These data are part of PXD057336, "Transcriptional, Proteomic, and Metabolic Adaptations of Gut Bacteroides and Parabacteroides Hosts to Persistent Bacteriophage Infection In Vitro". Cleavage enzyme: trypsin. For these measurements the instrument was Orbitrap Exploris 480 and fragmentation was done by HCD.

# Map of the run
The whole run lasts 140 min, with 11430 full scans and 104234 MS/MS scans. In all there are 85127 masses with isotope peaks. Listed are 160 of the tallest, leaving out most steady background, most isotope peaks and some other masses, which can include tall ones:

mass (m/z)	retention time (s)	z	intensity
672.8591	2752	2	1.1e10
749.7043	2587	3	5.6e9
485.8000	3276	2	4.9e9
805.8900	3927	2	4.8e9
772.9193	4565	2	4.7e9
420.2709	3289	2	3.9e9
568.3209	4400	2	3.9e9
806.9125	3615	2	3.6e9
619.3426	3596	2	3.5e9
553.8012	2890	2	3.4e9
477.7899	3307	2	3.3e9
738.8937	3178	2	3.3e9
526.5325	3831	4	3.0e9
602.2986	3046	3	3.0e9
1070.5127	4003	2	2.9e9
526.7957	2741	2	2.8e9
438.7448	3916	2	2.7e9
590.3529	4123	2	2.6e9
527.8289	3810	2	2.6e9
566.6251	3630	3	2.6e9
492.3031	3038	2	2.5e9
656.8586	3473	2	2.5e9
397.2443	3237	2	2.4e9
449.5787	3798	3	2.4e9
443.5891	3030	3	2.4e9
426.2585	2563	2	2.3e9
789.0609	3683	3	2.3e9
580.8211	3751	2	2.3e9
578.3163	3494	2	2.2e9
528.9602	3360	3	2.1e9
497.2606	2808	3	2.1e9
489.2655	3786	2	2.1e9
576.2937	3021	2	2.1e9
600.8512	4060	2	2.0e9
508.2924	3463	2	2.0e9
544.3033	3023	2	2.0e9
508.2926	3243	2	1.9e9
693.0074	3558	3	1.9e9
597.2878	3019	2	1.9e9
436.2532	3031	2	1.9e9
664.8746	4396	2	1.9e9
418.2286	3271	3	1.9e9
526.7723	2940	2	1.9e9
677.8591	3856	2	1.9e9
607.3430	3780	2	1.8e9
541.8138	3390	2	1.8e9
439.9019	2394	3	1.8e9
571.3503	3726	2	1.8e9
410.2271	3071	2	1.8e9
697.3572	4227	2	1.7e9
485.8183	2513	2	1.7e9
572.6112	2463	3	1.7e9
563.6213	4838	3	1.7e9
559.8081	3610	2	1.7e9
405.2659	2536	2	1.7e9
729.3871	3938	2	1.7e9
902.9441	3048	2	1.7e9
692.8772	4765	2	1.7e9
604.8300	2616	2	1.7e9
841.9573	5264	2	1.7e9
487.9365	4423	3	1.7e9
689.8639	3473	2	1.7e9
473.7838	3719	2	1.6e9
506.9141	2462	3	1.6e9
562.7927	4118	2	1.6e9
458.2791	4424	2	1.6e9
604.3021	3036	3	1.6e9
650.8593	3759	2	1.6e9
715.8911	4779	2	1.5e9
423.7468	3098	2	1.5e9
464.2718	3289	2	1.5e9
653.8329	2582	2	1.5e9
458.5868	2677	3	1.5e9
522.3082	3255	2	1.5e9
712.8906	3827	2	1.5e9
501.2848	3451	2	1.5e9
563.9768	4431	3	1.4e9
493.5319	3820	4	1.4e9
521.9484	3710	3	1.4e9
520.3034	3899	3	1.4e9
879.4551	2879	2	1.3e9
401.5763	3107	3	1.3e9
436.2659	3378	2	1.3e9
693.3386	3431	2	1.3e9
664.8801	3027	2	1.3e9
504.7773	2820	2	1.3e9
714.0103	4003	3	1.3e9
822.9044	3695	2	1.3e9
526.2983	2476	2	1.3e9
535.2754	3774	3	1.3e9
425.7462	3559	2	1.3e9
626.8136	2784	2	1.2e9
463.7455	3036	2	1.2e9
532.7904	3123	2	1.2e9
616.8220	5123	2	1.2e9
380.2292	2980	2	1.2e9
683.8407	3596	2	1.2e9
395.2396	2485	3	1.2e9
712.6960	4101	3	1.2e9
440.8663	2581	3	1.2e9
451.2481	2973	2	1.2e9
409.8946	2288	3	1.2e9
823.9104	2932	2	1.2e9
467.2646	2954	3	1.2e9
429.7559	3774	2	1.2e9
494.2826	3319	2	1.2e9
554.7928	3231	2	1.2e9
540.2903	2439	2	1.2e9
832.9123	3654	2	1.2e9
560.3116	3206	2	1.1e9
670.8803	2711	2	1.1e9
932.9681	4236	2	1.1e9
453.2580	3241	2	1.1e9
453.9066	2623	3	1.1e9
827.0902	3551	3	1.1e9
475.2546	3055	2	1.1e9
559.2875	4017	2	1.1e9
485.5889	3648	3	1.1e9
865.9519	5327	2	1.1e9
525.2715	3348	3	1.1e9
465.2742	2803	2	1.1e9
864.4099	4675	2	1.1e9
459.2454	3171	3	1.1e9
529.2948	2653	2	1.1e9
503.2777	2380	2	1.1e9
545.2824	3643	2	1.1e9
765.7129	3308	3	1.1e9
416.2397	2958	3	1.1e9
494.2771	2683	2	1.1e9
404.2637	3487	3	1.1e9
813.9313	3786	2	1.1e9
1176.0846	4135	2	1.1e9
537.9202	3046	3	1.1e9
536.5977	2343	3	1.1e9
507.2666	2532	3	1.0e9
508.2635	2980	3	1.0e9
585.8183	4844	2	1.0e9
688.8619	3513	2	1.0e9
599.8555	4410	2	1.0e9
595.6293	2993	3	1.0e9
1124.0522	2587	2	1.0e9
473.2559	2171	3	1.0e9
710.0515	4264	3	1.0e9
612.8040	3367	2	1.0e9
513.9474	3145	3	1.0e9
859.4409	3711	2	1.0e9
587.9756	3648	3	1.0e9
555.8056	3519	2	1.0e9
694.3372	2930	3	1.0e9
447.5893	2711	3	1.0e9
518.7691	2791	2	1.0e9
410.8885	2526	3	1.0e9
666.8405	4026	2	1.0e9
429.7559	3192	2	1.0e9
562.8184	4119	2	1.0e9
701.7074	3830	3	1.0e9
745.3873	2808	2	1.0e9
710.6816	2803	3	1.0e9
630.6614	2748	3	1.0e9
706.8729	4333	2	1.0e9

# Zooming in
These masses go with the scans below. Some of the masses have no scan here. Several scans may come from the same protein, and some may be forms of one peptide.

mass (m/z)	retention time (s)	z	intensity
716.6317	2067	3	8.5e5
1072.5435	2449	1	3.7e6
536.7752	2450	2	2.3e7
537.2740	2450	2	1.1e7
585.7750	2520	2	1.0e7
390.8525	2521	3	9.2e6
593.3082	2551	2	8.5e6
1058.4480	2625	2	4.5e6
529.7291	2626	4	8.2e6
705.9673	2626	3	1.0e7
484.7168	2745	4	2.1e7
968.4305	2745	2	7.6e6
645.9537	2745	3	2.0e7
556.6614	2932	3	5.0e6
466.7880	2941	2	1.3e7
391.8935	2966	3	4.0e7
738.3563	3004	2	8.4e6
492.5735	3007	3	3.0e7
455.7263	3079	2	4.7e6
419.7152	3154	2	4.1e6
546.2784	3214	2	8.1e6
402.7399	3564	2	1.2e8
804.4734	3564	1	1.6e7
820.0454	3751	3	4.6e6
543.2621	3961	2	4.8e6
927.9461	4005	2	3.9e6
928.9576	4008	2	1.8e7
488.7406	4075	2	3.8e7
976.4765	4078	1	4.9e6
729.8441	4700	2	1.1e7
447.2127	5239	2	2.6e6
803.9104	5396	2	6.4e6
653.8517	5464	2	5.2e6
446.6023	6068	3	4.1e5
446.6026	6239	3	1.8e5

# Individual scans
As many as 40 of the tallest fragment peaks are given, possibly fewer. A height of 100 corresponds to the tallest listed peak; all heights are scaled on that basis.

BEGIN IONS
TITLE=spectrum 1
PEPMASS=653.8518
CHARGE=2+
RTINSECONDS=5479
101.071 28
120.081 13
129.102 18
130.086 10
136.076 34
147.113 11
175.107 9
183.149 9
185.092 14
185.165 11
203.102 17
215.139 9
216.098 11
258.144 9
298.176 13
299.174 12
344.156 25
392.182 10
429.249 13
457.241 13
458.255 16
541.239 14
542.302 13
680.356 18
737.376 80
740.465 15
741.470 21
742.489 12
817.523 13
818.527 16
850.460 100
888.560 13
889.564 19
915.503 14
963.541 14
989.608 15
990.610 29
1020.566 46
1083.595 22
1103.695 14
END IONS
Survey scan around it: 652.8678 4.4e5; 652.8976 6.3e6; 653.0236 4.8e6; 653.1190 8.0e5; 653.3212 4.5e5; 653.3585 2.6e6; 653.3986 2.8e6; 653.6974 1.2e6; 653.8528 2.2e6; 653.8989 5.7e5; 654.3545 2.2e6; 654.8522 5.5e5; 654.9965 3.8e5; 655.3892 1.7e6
Hits: {"ASQGIIGGLFGMR": "very likely, 90%"}
Assignments:
680.356	y6
737.376	y7
850.460	y8
963.541	y9
1020.566	y10
344.156	b4
457.241	b5
101.071	imm(Q)
120.081	imm(F)

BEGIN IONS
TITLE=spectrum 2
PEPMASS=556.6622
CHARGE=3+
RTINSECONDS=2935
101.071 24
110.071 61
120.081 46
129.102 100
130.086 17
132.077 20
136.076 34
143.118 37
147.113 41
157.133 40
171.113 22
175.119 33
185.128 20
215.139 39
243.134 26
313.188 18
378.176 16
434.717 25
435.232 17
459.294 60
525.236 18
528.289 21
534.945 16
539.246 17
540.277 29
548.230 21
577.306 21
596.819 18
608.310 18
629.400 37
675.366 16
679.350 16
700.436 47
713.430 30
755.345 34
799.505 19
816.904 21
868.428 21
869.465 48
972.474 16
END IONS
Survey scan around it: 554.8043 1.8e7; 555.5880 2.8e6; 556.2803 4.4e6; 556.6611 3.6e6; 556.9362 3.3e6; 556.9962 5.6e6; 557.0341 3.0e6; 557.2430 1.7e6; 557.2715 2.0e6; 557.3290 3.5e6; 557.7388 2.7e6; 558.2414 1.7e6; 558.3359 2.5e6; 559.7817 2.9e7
Hits: {"LEGVKDVQVAGIPSKK": "very likely, 90%"}
Assignments:
147.113	y1
459.294	y4
629.400	y6
700.436	y7
799.505	y8
713.430	y14++
243.134	b2
869.465	b8
129.102	y1-H2O
130.086	y1-NH3
215.139	a2
313.188	int. PSK
101.071	imm(Q)

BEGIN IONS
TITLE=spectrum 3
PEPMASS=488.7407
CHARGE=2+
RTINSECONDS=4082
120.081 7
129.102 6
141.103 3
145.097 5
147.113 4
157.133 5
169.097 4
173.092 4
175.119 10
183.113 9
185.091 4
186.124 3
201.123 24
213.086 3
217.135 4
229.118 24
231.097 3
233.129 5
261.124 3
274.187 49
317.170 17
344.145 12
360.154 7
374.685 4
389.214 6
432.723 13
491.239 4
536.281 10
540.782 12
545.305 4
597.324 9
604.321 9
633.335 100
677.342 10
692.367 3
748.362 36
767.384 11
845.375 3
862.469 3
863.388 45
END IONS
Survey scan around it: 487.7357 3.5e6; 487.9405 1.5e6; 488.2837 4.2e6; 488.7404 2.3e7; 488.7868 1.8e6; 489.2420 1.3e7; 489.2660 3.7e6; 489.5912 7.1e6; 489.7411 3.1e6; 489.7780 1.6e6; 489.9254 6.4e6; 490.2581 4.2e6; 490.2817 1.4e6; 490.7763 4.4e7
Hits: {"IDDPFDVR": "near certain, 99%"}
Assignments:
175.119	y1
274.187	y2
389.214	y3
536.281	y4
633.335	y5
317.170	y5++
748.362	y6
374.685	y6++
863.388	y7
229.118	b2
344.145	b3
845.375	y7-H2O
201.123	a2
185.091	int. DP-CO
213.086	int. DP
360.154	int. DPF
120.081	imm(F)

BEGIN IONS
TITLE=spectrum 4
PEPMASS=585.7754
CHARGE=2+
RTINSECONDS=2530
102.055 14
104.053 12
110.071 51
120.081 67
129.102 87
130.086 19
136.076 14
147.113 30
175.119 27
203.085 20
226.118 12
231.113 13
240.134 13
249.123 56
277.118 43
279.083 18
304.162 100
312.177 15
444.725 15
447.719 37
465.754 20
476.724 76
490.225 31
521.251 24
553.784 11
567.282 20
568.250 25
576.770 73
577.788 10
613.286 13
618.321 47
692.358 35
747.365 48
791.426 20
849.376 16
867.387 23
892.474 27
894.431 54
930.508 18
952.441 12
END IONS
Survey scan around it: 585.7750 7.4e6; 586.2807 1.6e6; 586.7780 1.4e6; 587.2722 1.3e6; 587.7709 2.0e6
Hits: {"EFFEKADER": "near certain, 99%"}
Assignments:
175.119	y1
304.162	y2
490.225	y4
618.321	y5
747.365	y6
894.431	y7
447.719	y7++
521.251	y8++
277.118	b2
867.387	b7
849.376	b7-H2O
102.055	a1
249.123	a2
576.770	precursor-H2O++
120.081	imm(F)

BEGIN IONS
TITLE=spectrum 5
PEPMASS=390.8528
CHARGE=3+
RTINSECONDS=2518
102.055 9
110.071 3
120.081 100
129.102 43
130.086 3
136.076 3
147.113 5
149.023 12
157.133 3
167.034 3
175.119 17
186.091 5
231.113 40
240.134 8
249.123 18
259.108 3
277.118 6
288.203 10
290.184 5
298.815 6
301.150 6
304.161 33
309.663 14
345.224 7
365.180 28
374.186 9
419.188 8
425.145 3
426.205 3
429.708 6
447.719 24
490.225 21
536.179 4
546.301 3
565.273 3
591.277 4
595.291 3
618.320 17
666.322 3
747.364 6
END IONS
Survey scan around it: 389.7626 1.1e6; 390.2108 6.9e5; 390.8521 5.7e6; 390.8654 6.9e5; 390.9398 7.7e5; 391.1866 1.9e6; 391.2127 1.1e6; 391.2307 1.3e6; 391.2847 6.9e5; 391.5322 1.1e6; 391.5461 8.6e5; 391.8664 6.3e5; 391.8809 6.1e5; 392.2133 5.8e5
Same neutral mass as scan 4, at another charge and at about the same time. Shared peaks include that scan's b2, y1, y2, y4, y5, y6 and y7++.
Hits: {"EFFEKADER": "near certain, 99%"}
Assignments:
175.119	y1
304.161	y2
419.188	y3
490.225	y4
618.320	y5
309.663	y5++
747.364	y6
374.186	y6++
447.719	y7++
298.815	y7+++
277.118	b2
301.150	y5-NH3++
365.180	y6-H2O++
259.108	b2-H2O
102.055	a1
249.123	a2
120.081	imm(F)

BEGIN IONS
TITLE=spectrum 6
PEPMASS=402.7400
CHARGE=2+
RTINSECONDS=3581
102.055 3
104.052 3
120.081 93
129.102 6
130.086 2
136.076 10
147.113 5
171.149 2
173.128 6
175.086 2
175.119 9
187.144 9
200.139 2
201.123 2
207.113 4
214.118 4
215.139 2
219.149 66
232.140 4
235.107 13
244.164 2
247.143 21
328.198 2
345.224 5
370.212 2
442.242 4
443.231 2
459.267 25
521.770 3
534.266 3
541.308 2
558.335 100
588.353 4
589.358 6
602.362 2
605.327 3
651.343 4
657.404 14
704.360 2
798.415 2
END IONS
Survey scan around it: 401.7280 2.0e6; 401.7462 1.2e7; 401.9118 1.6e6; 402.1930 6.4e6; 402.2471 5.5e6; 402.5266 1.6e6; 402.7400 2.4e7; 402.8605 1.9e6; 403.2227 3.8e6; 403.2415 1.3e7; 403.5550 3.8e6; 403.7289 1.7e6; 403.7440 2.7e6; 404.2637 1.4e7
Hits: {"FVVNIGR": "near certain, 99%"}
Assignments:
175.119	y1
232.140	y2
345.224	y3
459.267	y4
558.335	y5
657.404	y6
247.143	b2
541.308	y5-NH3
328.198	b3-H2O
442.242	b4-H2O
443.231	b4-NH3
219.149	a2
214.118	int. VN
120.081	imm(F)

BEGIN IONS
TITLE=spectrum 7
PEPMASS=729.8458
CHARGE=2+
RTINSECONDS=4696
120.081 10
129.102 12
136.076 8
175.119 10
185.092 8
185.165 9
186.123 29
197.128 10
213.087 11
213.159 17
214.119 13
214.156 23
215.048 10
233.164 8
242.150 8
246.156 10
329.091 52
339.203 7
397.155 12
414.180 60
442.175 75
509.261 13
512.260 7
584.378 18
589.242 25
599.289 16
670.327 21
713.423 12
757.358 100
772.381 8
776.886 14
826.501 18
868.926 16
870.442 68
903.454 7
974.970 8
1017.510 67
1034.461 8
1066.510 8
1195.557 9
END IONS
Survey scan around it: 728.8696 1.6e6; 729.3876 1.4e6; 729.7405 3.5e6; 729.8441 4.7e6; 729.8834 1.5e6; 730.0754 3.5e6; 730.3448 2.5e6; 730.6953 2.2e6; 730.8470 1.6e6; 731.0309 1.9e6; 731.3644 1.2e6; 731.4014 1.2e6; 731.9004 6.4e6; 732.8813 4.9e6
Hits: {"C[Pyro-carbamidomethyl]ANIFISASHEAR": "likely, 75%", "something unlisted": "long shot, 25%"}
Assignments:
175.119	y1
246.156	y2
512.260	y4
599.289	y5
670.327	y6
757.358	y7
870.442	y8
1017.510	y9
509.261	y9++
215.048	b2
329.091	b3
442.175	b4
589.242	b5
414.180	a4
120.081	imm(F)

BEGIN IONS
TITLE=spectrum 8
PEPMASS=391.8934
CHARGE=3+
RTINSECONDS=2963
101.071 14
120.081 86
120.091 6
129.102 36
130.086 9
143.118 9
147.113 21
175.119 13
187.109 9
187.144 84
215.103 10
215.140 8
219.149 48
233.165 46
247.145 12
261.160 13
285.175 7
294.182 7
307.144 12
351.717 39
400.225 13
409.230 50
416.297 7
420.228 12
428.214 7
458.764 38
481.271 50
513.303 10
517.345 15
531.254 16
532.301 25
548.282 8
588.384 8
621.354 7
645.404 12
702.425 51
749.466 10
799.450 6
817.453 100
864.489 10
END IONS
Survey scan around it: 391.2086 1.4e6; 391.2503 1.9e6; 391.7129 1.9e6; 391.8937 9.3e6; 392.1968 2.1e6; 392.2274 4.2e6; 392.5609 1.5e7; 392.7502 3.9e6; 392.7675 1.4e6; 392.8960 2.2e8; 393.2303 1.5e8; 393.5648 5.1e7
Hits: {"LKDVGLQLC[Carbamidomethyl]K": "near certain, 99%"}
Assignments:
147.113	y1
307.144	y2
420.228	y3
548.282	y4
817.453	y7
409.230	y7++
513.303	b5
129.102	y1-H2O
130.086	y1-NH3
531.254	y4-NH3
101.071	imm(Q)

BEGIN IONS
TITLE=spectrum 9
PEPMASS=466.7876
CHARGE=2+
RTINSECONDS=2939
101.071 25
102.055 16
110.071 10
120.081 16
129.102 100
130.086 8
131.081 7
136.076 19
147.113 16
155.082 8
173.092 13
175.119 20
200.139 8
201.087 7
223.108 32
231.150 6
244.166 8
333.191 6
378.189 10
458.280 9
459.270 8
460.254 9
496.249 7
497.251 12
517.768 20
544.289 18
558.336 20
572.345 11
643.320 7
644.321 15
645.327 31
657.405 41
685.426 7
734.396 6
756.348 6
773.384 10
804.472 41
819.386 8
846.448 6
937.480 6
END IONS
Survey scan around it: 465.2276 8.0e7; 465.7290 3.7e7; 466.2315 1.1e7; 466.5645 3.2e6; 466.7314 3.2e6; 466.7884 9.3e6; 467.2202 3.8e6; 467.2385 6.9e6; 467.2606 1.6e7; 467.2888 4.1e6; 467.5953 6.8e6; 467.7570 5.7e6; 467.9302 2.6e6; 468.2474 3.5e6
Relative to scan 6, this peptide measures about 128.10 Da heavier. Recurring here: scan 6's y1, y4, y5 and y6.
Hits: {"KFVVNIGR": "near certain, 99%"}
Assignments:
175.119	y1
459.270	y4
558.336	y5
657.405	y6
804.472	y7
458.280	precursor-NH3++
460.254	int. FVVN
120.081	imm(F)

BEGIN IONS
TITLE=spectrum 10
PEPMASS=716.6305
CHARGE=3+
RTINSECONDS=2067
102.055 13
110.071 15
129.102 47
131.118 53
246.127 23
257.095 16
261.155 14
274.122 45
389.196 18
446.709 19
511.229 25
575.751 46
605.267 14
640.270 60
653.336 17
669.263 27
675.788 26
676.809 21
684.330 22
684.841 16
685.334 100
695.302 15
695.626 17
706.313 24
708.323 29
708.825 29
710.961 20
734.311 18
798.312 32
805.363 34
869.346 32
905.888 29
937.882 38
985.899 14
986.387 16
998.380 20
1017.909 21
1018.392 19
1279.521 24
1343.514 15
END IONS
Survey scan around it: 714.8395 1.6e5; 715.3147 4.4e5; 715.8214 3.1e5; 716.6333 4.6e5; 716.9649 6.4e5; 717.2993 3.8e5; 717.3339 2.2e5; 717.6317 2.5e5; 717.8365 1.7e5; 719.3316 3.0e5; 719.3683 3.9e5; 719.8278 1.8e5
Hits: {"LC[Carbamidomethyl]ASHHVSEEEAENM[Oxidation]M[Oxidation]NK": "near certain, 99%"}
Assignments:
261.155	y2
669.263	y5
798.312	y6
869.346	y7
998.380	y8
1343.514	y11
937.882	y16++
1017.909	y17++
274.122	b2
706.313	b6
805.363	b7
446.709	b8++
511.229	b9++
575.751	b10++
1279.521	b11
640.270	b11++
675.788	b12++
129.102	y1-H2O
605.267	y5-CH4SO
734.311	y6-CH4SO
905.888	y16-CH4SO++
985.899	y17-CH4SO++
246.127	a2
710.961	precursor-NH3+++
102.055	imm(E)
110.071	imm(H)

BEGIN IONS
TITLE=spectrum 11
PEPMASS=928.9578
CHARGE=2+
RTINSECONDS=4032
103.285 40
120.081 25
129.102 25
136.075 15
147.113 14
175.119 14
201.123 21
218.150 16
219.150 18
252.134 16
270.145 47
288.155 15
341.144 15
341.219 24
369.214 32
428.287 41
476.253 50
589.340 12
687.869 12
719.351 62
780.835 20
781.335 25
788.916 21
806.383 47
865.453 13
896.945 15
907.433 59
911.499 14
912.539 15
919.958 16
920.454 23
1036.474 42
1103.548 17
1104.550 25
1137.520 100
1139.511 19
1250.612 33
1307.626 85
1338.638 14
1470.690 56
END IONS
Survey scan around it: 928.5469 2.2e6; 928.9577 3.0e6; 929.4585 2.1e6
Hits: {"VTSVYGLTETSPGMTASR": "near certain, 99%"}
Assignments:
175.119	y1
719.351	y7
806.383	y8
907.433	y9
1036.474	y10
1137.520	y11
1250.612	y12
1307.626	y13
1470.690	y14
201.123	b2
288.155	b3
270.145	b3-H2O
369.214	b4-H2O
919.958	precursor-H2O++
136.075	imm(Y)
920.454	precursor-H2O++ isotope

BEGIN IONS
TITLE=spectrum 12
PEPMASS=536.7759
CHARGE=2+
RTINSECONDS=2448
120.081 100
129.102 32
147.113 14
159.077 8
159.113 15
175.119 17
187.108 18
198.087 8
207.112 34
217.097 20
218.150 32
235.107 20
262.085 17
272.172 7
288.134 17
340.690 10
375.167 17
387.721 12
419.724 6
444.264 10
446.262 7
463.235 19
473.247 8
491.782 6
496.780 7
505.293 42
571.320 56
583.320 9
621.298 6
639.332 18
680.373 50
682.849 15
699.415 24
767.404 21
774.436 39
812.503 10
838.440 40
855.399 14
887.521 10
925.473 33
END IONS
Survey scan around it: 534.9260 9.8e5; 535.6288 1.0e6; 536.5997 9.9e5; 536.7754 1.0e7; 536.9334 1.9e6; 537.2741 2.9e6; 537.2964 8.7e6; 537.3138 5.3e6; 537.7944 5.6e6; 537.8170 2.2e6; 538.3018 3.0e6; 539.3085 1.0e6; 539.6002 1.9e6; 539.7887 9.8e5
Hits: {"FSASPHLDAK": "near certain, 99%"}
Assignments:
147.113	y1
218.150	y2
446.262	y4
583.320	y5
680.373	y6
340.690	y6++
767.404	y7
838.440	y8
419.724	y8++
925.473	y9
235.107	b2
855.399	b8
129.102	y1-H2O
217.097	b2-H2O
288.134	b3-H2O
375.167	b4-H2O
207.112	a2
159.077	int. SA
120.081	imm(F)

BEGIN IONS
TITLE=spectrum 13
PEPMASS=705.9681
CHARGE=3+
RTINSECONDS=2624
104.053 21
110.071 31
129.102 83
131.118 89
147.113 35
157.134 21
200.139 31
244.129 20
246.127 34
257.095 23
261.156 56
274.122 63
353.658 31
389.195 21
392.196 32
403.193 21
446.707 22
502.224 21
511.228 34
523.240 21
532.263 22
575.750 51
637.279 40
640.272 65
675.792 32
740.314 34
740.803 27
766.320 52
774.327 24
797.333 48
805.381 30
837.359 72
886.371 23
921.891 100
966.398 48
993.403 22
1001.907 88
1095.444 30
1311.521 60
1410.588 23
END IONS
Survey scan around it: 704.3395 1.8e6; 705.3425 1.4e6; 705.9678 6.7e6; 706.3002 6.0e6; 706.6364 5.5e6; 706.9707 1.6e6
Compared with scan 10, the neutral mass is about 31.99 Da lighter. The peaks in common include scan 10's b2, b7, b8++, b9++, b10++, b11++, b12++ and y2. Moved by the same mass: that scan's y5 to 637.279, y6 to 766.320, y7 to 837.359, y8 to 966.398, y11 to 1311.521.
Hits: {"LC[Carbamidomethyl]ASHHVSEEEAENMMNK": "near certain, 99%"}
Assignments:
147.113	y1
261.156	y2
392.196	y3
523.240	y4
637.279	y5
766.320	y6
837.359	y7
966.398	y8
1095.444	y9
1311.521	y11
1410.588	y12
774.327	y13++
886.371	y15++
921.891	y16++
1001.907	y17++
274.122	b2
353.658	b6++
805.381	b7
403.193	b7++
446.707	b8++
511.228	b9++
575.750	b10++
640.272	b11++
675.792	b12++
740.314	b13++
797.333	b14++
129.102	y1-H2O
244.129	y2-NH3
502.224	b9-H2O++
246.127	a2
104.053	imm(M)
110.071	imm(H)

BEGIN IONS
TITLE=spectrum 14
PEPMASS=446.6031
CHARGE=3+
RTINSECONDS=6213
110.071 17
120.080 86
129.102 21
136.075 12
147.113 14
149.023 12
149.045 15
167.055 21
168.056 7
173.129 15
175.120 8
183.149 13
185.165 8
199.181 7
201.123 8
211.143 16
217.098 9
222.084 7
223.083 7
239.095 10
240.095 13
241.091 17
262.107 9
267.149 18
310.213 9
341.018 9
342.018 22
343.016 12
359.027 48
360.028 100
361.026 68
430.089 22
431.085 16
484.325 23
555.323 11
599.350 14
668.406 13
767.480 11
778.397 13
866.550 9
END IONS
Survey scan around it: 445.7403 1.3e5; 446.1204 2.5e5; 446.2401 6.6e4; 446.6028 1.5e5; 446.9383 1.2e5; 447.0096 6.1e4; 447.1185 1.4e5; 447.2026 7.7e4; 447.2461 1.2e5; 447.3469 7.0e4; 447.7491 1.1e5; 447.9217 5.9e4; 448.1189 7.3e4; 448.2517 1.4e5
Hits: {"FNPLVVLASIHK": "very likely, 90%"}
Assignments:
147.113	y1
555.323	y5
668.406	y6
767.480	y7
866.550	y8
129.102	y1-H2O
267.149	y2-NH3
310.213	int. PLV
110.071	imm(H)
120.080	imm(F)

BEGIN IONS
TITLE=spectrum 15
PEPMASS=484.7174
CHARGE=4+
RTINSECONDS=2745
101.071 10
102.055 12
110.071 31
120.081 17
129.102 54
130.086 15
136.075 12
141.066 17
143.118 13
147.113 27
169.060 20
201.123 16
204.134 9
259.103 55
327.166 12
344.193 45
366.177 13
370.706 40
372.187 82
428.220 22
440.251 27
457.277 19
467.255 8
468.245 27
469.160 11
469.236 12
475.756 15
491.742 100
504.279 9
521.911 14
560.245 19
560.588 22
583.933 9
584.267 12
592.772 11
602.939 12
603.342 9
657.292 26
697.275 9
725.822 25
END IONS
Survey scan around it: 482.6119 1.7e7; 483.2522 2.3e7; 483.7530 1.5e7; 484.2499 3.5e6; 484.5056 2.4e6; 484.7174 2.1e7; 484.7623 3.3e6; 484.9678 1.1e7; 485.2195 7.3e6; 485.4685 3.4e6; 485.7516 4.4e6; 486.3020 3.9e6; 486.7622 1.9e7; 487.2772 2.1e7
Hits: {"EGADIHESDVRDFC[Carbamidomethyl]TGK": "near certain, 99%"}
Assignments:
147.113	y1
204.134	y2
491.742	y8++
592.772	y10++
657.292	y11++
725.822	y12++
521.911	y13+++
583.933	y15+++
602.939	y16+++
129.102	y1-H2O
130.086	y1-NH3
169.060	b2-H2O
102.055	a1
366.177	int. DIH
110.071	imm(H)
120.081	imm(F)
584.267	y15+++ isotope

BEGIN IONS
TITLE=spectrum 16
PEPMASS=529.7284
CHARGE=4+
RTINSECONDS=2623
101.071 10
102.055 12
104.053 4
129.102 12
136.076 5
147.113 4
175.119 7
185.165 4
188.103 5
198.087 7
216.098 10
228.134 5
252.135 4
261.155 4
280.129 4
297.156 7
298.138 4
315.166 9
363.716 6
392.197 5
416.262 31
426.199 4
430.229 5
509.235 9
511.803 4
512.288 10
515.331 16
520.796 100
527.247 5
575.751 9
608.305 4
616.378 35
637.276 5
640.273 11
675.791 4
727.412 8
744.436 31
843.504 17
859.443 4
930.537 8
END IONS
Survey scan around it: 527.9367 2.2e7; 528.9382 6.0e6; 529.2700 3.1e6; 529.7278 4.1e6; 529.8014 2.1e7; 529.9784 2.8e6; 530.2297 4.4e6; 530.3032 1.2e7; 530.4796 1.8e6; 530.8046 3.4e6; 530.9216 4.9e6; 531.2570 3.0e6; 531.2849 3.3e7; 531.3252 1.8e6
The same neutral mass as scan 13, in a different charge state and at about the same time. Shared peaks include scan 13's b10++, b11++, b12++, y1, y2, y3 and y5.
Hits: {"LC[Carbamidomethyl]ASHHVSEEEAENMMNK": "very likely, 90%"}
Assignments:
147.113	y1
261.155	y2
392.197	y3
637.276	y5
298.138	b8+++
575.751	b10++
640.273	b11++
675.791	b12++
129.102	y1-H2O
102.055	imm(E)
104.053	imm(M)
Probable co-eluting peptide: QSVQTVGAIR [z=2] - y1 175.119, b2 216.098, b3 315.166, y4 416.262, y5 515.331, y6 616.378, y7 744.436, y8 843.504, y9 930.537

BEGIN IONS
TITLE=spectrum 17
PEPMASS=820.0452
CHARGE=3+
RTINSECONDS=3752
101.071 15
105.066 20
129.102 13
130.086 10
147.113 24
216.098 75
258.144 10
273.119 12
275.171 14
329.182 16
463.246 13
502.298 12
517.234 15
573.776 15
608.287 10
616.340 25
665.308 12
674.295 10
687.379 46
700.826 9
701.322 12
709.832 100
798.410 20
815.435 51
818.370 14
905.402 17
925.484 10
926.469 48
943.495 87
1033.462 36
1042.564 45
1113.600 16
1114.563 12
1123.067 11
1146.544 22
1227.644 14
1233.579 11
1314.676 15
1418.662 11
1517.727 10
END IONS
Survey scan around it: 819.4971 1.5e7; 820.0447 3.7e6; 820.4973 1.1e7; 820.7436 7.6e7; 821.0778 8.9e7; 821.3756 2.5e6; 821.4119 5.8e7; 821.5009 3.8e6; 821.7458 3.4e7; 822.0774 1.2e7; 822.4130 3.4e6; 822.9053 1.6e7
Hits: unidentified

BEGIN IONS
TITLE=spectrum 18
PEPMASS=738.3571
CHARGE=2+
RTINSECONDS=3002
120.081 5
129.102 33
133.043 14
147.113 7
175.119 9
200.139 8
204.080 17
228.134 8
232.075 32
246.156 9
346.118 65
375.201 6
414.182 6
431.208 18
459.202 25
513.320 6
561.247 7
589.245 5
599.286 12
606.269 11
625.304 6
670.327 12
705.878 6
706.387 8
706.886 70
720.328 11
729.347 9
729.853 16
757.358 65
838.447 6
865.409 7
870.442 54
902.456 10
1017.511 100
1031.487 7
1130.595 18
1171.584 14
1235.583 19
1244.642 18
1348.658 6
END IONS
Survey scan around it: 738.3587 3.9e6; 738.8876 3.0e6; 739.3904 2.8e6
Hits: {"C[Carbamidomethyl]ANIFISASHEAR": "near certain, 99%"}
Assignments:
175.119	y1
246.156	y2
375.201	y3
599.286	y5
670.327	y6
757.358	y7
870.442	y8
1017.511	y9
1130.595	y10
1244.642	y11
232.075	b2
346.118	b3
459.202	b4
606.269	b5
589.245	b5-NH3
133.043	a1
204.080	a2
431.208	a4
729.347	precursor-H2O++
200.139	int. NI-CO
228.134	int. NI
120.081	imm(F)
729.853	precursor-H2O++ isotope
Probable co-eluting peptide: KIGFEGGQM[Oxidation]PLQR [z=2] - y8 902.456, y9 1031.487, y11 1235.583, y12 1348.658

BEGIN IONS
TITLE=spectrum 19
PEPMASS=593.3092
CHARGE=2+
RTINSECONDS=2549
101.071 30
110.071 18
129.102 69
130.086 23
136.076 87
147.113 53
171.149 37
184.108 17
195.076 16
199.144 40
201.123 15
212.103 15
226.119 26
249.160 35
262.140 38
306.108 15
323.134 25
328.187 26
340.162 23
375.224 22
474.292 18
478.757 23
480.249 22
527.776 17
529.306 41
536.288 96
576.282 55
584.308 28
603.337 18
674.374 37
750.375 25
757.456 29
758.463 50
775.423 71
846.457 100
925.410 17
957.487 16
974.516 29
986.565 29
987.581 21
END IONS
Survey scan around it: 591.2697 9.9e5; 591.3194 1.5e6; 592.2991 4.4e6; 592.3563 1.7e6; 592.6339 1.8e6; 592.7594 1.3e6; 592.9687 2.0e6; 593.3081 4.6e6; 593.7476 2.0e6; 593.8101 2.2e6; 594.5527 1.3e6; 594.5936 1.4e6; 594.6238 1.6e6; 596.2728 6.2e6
Hits: {"NPQATAEVIDK": "near certain, 99%"}
Assignments:
147.113	y1
262.140	y2
375.224	y3
474.292	y4
603.337	y5
674.374	y6
775.423	y7
846.457	y8
974.516	y9
536.288	y10++
212.103	b2
340.162	b3
129.102	y1-H2O
130.086	y1-NH3
957.487	y9-NH3
478.757	y9-H2O++
527.776	y10-NH3++
195.076	b2-NH3
323.134	b3-NH3
184.108	a2
584.308	precursor-H2O++
226.119	int. PQ
328.187	int. VID
101.071	imm(Q)

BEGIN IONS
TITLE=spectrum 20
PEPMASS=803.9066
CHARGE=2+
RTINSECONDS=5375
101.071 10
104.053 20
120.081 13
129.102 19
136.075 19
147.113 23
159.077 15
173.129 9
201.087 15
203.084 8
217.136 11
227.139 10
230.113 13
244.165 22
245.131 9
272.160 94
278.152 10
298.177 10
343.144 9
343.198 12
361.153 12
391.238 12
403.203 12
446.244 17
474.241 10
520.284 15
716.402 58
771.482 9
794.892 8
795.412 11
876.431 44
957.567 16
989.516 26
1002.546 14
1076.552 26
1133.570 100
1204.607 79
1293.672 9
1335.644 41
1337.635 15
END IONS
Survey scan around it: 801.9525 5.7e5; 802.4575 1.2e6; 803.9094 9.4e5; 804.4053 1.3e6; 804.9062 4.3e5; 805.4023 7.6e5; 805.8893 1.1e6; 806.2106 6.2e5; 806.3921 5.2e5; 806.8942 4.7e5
Hits: {"TGIMAGSLC[Carbamidomethyl]PVELMK": "near certain, 99%"}
Assignments:
147.113	y1
278.152	y2
391.238	y3
520.284	y4
716.402	y6
876.431	y7
989.516	y8
1076.552	y9
1133.570	y10
1204.607	y11
1335.644	y12
159.077	b2
272.160	b3
403.203	b4
474.241	b5
129.102	y1-H2O
244.165	a3
446.244	a5
794.892	precursor-H2O++
203.084	int. MA
217.136	int. IM-CO
245.131	int. IM
343.144	int. SLC[Carbamidomethyl]-H2O
361.153	int. SLC[Carbamidomethyl]
104.053	imm(M)

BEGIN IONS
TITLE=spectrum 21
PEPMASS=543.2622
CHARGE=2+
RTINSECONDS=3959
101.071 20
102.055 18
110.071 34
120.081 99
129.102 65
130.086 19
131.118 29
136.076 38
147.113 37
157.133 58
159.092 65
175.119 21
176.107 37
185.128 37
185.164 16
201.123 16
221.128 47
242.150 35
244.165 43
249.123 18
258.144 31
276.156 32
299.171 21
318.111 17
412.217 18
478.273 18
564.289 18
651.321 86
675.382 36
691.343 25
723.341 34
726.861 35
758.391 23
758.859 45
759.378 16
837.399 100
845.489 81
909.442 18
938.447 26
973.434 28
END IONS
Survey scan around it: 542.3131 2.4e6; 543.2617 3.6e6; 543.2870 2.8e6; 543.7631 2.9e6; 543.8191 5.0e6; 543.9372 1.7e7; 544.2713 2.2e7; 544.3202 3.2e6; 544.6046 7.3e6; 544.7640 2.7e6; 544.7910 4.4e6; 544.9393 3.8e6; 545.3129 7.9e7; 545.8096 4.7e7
Hits: {"FTWSQFNR": "near certain, 99%"}
Assignments:
175.119	y1
564.289	y4
651.321	y5
837.399	y6
938.447	y7
249.123	b2
221.128	a2
101.071	imm(Q)
120.081	imm(F)
159.092	imm(W)

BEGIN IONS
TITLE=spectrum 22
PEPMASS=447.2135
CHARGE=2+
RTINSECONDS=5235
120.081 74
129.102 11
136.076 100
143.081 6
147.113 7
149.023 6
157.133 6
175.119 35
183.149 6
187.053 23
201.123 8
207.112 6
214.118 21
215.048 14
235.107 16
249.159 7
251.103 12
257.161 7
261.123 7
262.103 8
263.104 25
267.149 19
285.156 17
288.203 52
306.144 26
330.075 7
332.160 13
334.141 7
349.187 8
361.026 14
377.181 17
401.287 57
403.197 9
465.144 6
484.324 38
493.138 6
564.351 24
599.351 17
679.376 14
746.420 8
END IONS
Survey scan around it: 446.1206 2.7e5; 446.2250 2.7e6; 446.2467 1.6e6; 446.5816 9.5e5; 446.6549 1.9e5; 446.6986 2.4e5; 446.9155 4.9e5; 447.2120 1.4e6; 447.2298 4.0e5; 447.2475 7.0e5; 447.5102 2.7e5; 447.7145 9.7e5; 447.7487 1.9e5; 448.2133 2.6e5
Hits: {"C[Pyro-carbamidomethyl]ADYILR": "likely, 75%", "something unlisted": "long shot, 25%"}
Assignments:
175.119	y1
288.203	y2
401.287	y3
564.351	y4
679.376	y5
215.048	b2
330.075	b3
493.138	b4
187.053	a2
465.144	a4
136.076	imm(Y)

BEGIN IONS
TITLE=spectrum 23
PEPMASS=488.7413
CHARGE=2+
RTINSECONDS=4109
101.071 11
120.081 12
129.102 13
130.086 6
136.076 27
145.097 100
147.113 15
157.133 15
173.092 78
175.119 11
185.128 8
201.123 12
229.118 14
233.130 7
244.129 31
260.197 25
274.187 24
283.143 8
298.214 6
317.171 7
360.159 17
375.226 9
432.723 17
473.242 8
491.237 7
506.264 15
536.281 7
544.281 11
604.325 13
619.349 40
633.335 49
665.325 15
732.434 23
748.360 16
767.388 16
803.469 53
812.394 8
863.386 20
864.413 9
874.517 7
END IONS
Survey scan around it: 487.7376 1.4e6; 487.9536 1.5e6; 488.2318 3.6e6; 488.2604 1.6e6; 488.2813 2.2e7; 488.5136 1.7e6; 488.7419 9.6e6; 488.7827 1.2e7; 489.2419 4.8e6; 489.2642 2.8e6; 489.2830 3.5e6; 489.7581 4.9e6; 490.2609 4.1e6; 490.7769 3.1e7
Same precursor as scan 3 and at about the same time. Shared peaks include scan 3's b2, y1, y2, y4, y5, y5++, y6 and y7.
Hits: {"IDDPFDVR": "near certain, 99%"}
Assignments:
175.119	y1
274.187	y2
536.281	y4
633.335	y5
317.171	y5++
748.360	y6
863.386	y7
229.118	b2
201.123	a2
120.081	imm(F)
Probable co-eluting peptide: TAAILMDIK [z=2] - y1 147.113, b2 173.092, b3 244.129, y2 260.197, y3 375.226, y4 506.264, y5 619.349, y6 732.434, y7 803.469

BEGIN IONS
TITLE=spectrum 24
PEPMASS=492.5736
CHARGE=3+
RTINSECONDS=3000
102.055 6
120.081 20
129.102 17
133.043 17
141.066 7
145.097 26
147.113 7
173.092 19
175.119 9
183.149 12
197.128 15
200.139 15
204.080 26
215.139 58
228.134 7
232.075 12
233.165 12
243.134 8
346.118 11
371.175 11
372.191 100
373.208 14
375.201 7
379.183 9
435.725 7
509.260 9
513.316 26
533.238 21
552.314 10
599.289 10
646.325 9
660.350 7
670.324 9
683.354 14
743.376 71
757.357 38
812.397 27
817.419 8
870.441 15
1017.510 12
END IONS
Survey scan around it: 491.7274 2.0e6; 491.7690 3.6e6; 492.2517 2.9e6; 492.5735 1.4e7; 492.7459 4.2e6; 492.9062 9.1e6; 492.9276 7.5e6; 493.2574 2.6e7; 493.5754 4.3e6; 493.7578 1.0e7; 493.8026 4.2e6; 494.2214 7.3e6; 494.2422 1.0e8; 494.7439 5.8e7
Same neutral mass as scan 18, in a different charge state and at about the same time. The peaks in common include scan 18's b3, y1, y3, y5, y6, y7, y8 and y9.
Hits: {"C[Carbamidomethyl]ANIFISASHEAR": "near certain, 99%"}
Assignments:
175.119	y1
375.201	y3
599.289	y5
670.324	y6
757.357	y7
379.183	y7++
870.441	y8
435.725	y8++
1017.510	y9
509.260	y9++
232.075	b2
346.118	b3
133.043	a1
204.080	a2
102.055	imm(E)
120.081	imm(F)

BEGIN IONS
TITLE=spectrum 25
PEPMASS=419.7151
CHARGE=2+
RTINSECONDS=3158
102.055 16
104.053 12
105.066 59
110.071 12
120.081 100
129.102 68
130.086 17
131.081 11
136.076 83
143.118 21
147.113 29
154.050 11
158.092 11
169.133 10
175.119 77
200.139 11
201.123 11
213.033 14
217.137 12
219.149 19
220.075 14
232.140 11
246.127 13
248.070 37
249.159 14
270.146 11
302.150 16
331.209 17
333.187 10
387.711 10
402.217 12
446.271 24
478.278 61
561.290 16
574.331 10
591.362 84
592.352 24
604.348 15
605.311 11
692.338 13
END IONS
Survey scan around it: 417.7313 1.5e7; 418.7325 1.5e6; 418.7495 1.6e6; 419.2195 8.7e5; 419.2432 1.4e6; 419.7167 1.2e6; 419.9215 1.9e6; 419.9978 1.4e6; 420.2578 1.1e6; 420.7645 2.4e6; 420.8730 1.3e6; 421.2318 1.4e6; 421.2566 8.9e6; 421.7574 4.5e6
Hits: {"SC[Carbamidomethyl]LFVGR": "near certain, 99%"}
Assignments:
175.119	y1
232.140	y2
331.209	y3
478.278	y4
591.362	y5
248.070	b2
158.092	y1-NH3
574.331	y5-NH3
220.075	a2
120.081	imm(F)

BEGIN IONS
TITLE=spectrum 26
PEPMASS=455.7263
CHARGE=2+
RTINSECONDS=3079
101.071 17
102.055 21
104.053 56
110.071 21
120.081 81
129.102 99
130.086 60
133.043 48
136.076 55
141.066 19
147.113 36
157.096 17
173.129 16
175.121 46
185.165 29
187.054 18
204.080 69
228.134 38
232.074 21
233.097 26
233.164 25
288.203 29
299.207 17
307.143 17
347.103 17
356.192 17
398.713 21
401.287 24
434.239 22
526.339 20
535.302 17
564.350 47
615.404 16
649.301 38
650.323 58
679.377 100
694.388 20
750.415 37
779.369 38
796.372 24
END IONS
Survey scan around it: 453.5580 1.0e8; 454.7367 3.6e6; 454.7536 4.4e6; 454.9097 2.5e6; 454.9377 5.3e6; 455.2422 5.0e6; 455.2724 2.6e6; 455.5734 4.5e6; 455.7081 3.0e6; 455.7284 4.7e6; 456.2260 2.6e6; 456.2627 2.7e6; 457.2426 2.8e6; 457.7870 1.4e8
Hits: {"C[Carbamidomethyl]ADYILR": "near certain, 99%"}
Assignments:
175.121	y1
288.203	y2
401.287	y3
564.350	y4
679.377	y5
750.415	y6
232.074	b2
347.103	b3
133.043	a1
204.080	a2
136.076	imm(Y)

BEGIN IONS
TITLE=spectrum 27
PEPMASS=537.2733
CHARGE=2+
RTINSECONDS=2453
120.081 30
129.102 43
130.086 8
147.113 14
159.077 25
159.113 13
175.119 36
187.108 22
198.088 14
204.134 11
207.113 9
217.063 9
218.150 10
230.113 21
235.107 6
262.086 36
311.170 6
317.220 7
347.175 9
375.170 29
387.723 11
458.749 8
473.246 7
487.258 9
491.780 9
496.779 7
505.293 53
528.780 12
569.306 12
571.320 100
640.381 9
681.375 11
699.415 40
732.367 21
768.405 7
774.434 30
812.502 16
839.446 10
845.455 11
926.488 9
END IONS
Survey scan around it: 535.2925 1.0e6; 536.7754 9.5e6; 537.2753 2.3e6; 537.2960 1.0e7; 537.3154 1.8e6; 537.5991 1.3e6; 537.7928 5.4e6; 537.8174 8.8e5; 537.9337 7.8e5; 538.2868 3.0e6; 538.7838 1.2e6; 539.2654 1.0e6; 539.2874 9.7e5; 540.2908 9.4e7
Hits: {"FSASPHLDAK via the M+1 peak": "long shot, 30%", "FSKEFC[Carbamidomethyl]KK": "long shot, 25%", "something unlisted": "toss-up, 45%"}
Different peptides fit this precursor.
Assignments, assuming the first:
147.113	y1
218.150	y2
235.107	b2
129.102	y1-H2O
130.086	y1-NH3
375.170	b4-H2O
207.113	a2
120.081	imm(F)

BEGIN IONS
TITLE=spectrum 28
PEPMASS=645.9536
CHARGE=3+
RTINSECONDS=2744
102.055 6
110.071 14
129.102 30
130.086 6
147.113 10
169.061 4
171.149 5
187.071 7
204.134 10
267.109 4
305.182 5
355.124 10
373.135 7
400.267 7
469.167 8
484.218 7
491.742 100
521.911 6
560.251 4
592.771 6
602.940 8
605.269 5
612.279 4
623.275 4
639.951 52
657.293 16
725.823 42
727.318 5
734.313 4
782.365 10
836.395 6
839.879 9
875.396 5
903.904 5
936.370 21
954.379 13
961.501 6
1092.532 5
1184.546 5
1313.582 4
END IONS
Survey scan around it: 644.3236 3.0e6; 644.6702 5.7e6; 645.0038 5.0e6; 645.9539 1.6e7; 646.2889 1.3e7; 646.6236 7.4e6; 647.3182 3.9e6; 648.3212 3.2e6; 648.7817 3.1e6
The same neutral mass as scan 15, in a different charge state and at about the same time. The peaks in common include that scan's y1, y2, y8++, y10++, y11++, y12++ and y16+++.
Hits: {"EGADIHESDVRDFC[Carbamidomethyl]TGK": "near certain, 99%"}
Assignments:
147.113	y1
204.134	y2
305.182	y3
612.279	y5
491.742	y8++
1184.546	y10
592.771	y10++
1313.582	y11
657.293	y11++
725.823	y12++
782.365	y13++
839.879	y14++
560.251	y14+++
875.396	y15++
903.904	y16++
602.940	y16+++
187.071	b2
373.135	b4
623.275	b6
954.379	b9
129.102	y1-H2O
130.086	y1-NH3
169.061	b2-H2O
355.124	b4-H2O
734.313	b7-H2O
936.370	b9-H2O
102.055	a1
639.951	precursor-H2O+++
267.109	int. HE
469.167	int. HESD
110.071	imm(H)

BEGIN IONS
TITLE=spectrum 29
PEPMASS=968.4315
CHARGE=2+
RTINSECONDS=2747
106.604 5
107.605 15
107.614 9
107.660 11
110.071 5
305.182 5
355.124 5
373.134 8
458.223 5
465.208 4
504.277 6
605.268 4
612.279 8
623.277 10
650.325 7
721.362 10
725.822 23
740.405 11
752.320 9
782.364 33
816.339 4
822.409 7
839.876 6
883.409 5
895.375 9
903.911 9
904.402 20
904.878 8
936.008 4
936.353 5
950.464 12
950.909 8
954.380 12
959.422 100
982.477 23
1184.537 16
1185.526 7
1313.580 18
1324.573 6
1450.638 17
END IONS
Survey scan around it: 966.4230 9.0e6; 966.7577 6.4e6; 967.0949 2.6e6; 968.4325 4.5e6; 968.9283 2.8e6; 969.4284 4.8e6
Same neutral mass as scan 28, in a different charge state and at about the same time. Recurring here: scan 28's y3, y5, y10, y11, y12++, y13++, y14++ and y16++.
Hits: {"EGADIHESDVRDFC[Carbamidomethyl]TGK": "near certain, 99%"}
Assignments:
305.182	y3
465.208	y4
612.279	y5
883.409	y7
982.477	y8
1184.537	y10
1313.580	y11
1450.638	y12
725.822	y12++
782.364	y13++
839.876	y14++
903.911	y16++
373.134	b4
623.277	b6
752.320	b7
954.380	b9
1324.573	b12
816.339	b14++
895.375	b16++
355.124	b4-H2O
959.422	precursor-H2O++
110.071	imm(H)

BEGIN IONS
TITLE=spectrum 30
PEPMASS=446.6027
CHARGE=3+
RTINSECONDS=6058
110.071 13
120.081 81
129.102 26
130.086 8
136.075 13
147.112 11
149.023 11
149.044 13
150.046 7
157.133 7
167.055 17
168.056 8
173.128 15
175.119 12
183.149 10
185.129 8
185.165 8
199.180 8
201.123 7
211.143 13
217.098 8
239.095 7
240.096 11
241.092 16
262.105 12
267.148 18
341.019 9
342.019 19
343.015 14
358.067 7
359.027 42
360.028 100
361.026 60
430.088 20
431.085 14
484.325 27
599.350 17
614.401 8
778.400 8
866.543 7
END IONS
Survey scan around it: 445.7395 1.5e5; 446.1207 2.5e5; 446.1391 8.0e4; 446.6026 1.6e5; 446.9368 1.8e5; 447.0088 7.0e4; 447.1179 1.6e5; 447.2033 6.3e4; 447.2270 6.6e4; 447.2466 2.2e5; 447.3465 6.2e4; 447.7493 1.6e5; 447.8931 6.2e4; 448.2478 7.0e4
Hits: {"FNPLVVLASIHK": "toss-up, 60%", "something unlisted": "toss-up, 40%"}
Assignments:
147.112	y1
866.543	y8
129.102	y1-H2O
130.086	y1-NH3
267.148	y2-NH3
110.071	imm(H)
120.081	imm(F)

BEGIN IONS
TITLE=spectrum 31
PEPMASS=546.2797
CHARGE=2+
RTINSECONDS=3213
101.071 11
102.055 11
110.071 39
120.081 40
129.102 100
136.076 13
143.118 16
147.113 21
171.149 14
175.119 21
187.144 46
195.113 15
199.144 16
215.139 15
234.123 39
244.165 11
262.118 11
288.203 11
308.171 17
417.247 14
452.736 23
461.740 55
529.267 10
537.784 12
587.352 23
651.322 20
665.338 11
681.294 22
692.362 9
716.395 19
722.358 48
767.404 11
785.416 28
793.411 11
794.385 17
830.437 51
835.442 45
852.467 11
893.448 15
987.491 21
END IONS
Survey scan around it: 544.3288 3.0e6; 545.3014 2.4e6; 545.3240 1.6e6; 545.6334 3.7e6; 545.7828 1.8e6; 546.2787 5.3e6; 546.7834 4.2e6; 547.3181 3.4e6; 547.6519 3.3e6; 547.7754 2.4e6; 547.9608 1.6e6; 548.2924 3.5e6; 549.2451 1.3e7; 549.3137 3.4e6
Hits: {"NFNEGIIER": "near certain, 99%"}
Assignments:
175.119	y1
417.247	y3
587.352	y5
716.395	y6
830.437	y7
262.118	b2
234.123	a2
102.055	imm(E)
120.081	imm(F)

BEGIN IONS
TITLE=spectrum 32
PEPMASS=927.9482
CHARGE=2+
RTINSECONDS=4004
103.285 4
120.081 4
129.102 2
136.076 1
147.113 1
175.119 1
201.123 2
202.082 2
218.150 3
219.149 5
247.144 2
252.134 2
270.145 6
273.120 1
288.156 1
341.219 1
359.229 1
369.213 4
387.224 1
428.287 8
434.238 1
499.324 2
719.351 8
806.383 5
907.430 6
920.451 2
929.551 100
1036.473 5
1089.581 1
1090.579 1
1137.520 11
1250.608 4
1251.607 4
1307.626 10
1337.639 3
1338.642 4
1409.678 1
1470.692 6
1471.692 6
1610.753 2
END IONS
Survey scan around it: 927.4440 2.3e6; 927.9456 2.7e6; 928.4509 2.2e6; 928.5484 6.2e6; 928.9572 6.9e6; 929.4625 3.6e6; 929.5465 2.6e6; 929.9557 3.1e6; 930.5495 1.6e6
Hits: unassigned

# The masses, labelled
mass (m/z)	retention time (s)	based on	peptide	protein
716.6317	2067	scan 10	LC[Carbamidomethyl]ASHHVSEEEAENM[Oxidation]M[Oxidation]NK	Cytidylate kinase-like family protein (A0A3E4KYQ0)
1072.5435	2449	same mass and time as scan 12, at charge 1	FSASPHLDAK	Peptidase family S41 (A0A6N2X429)
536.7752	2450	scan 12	FSASPHLDAK	Peptidase family S41 (A0A6N2X429)
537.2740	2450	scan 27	FSASPHLDAK via the M+1 peak (only a guess)	Peptidase family S41 (A0A6N2X429), if the peptide is right
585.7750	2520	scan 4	EFFEKADER	Cytidylate kinase-like family protein (A0A3E4KYQ0)
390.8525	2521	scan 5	EFFEKADER	Cytidylate kinase-like family protein (A0A3E4KYQ0)
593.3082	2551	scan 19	NPQATAEVIDK	AMP-binding protein (A0A4Q5HKP4)
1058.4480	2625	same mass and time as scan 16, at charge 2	LC[Carbamidomethyl]ASHHVSEEEAENMMNK	Cytidylate kinase-like family protein (A0A3E4KYQ0)
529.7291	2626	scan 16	LC[Carbamidomethyl]ASHHVSEEEAENMMNK	Cytidylate kinase-like family protein (A0A3E4KYQ0)
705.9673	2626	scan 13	LC[Carbamidomethyl]ASHHVSEEEAENMMNK	Cytidylate kinase-like family protein (A0A3E4KYQ0)
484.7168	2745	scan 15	EGADIHESDVRDFC[Carbamidomethyl]TGK	AMP-binding protein (A0A4Q5HKP4)
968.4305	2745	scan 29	EGADIHESDVRDFC[Carbamidomethyl]TGK	AMP-binding protein (A0A4Q5HKP4)
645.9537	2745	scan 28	EGADIHESDVRDFC[Carbamidomethyl]TGK	AMP-binding protein (A0A4Q5HKP4)
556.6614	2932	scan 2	LEGVKDVQVAGIPSKK	AMP-binding protein (A0A4Q5HKP4)
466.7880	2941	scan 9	KFVVNIGR	Cytidylate kinase-like family protein (A0A3E4KYQ0)
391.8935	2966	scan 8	LKDVGLQLC[Carbamidomethyl]K	AMP-binding protein (A0A4Q5HKP4)
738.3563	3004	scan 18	C[Carbamidomethyl]ANIFISASHEAR	Cytidylate kinase-like family protein (A0A3E4KYQ0)
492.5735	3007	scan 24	C[Carbamidomethyl]ANIFISASHEAR	Cytidylate kinase-like family protein (A0A3E4KYQ0)
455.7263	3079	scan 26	C[Carbamidomethyl]ADYILR	Cytidylate kinase-like family protein (A0A3E4KYQ0)
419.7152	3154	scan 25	SC[Carbamidomethyl]LFVGR	Cytidylate kinase-like family protein (A0A3E4KYQ0)
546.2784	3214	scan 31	NFNEGIIER	Peptidase family S41 (A0A6N2X429)
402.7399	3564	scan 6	FVVNIGR	Cytidylate kinase-like family protein (A0A3E4KYQ0)
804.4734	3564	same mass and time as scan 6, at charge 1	FVVNIGR	Cytidylate kinase-like family protein (A0A3E4KYQ0)
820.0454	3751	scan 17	unknown	-
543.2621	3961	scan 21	FTWSQFNR	AMP-binding protein (A0A4Q5HKP4)
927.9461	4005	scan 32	unknown	-
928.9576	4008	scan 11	VTSVYGLTETSPGMTASR	AMP-binding protein (A0A4Q5HKP4)
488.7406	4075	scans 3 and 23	IDDPFDVR	AMP-binding protein (A0A4Q5HKP4)
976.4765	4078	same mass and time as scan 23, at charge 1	IDDPFDVR	AMP-binding protein (A0A4Q5HKP4)
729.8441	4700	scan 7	C[Pyro-carbamidomethyl]ANIFISASHEAR (uncertain)	Cytidylate kinase-like family protein (A0A3E4KYQ0), if the peptide is right
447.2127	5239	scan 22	C[Pyro-carbamidomethyl]ADYILR (uncertain)	Cytidylate kinase-like family protein (A0A3E4KYQ0), if the peptide is right
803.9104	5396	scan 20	TGIMAGSLC[Carbamidomethyl]PVELMK	AMP-binding protein (A0A4Q5HKP4)
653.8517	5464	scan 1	ASQGIIGGLFGMR	Cytidylate kinase-like family protein (A0A3E4KYQ0)
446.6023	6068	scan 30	FNPLVVLASIHK (uncertain)	AMP-binding protein (A0A4Q5HKP4), if the peptide is right
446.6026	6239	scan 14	FNPLVVLASIHK	AMP-binding protein (A0A4Q5HKP4)

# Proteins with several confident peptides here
- Scans 1, 4, 5, 6, 9, 10, 13, 16, 18, 24, 25 and 26: 8 peptides of Cytidylate kinase-like family protein (DWX27_18845, A0A3E4KYQ0, Bacteroides intestinalis). These scans cover residues 4-11, 50-71, 107-120, 125-137 and 141-158 of its 208 residues. Scans 7 and 22 may belong here too.
- Scans 2, 3, 8, 11, 14, 15, 19, 20, 21, 23, 28 and 29: 9 peptides of AMP-binding protein (EAJ06_00335, A0A4Q5HKP4, Bacteroides intestinalis). These scans cover residues 33-40, 264-275, 307-321, 331-356, 402-412, 459-474, 487-503 and 532-541 of its 548 residues. Scan 30 may belong here too.
- Scans 12 and 31: 2 peptides of Peptidase family S41 (BILFYP9_04215, A0A6N2X429, Bacteroides intestinalis). These scans cover residues 119-127 and 294-303 of its 343 residues. Scan 27 may belong here too.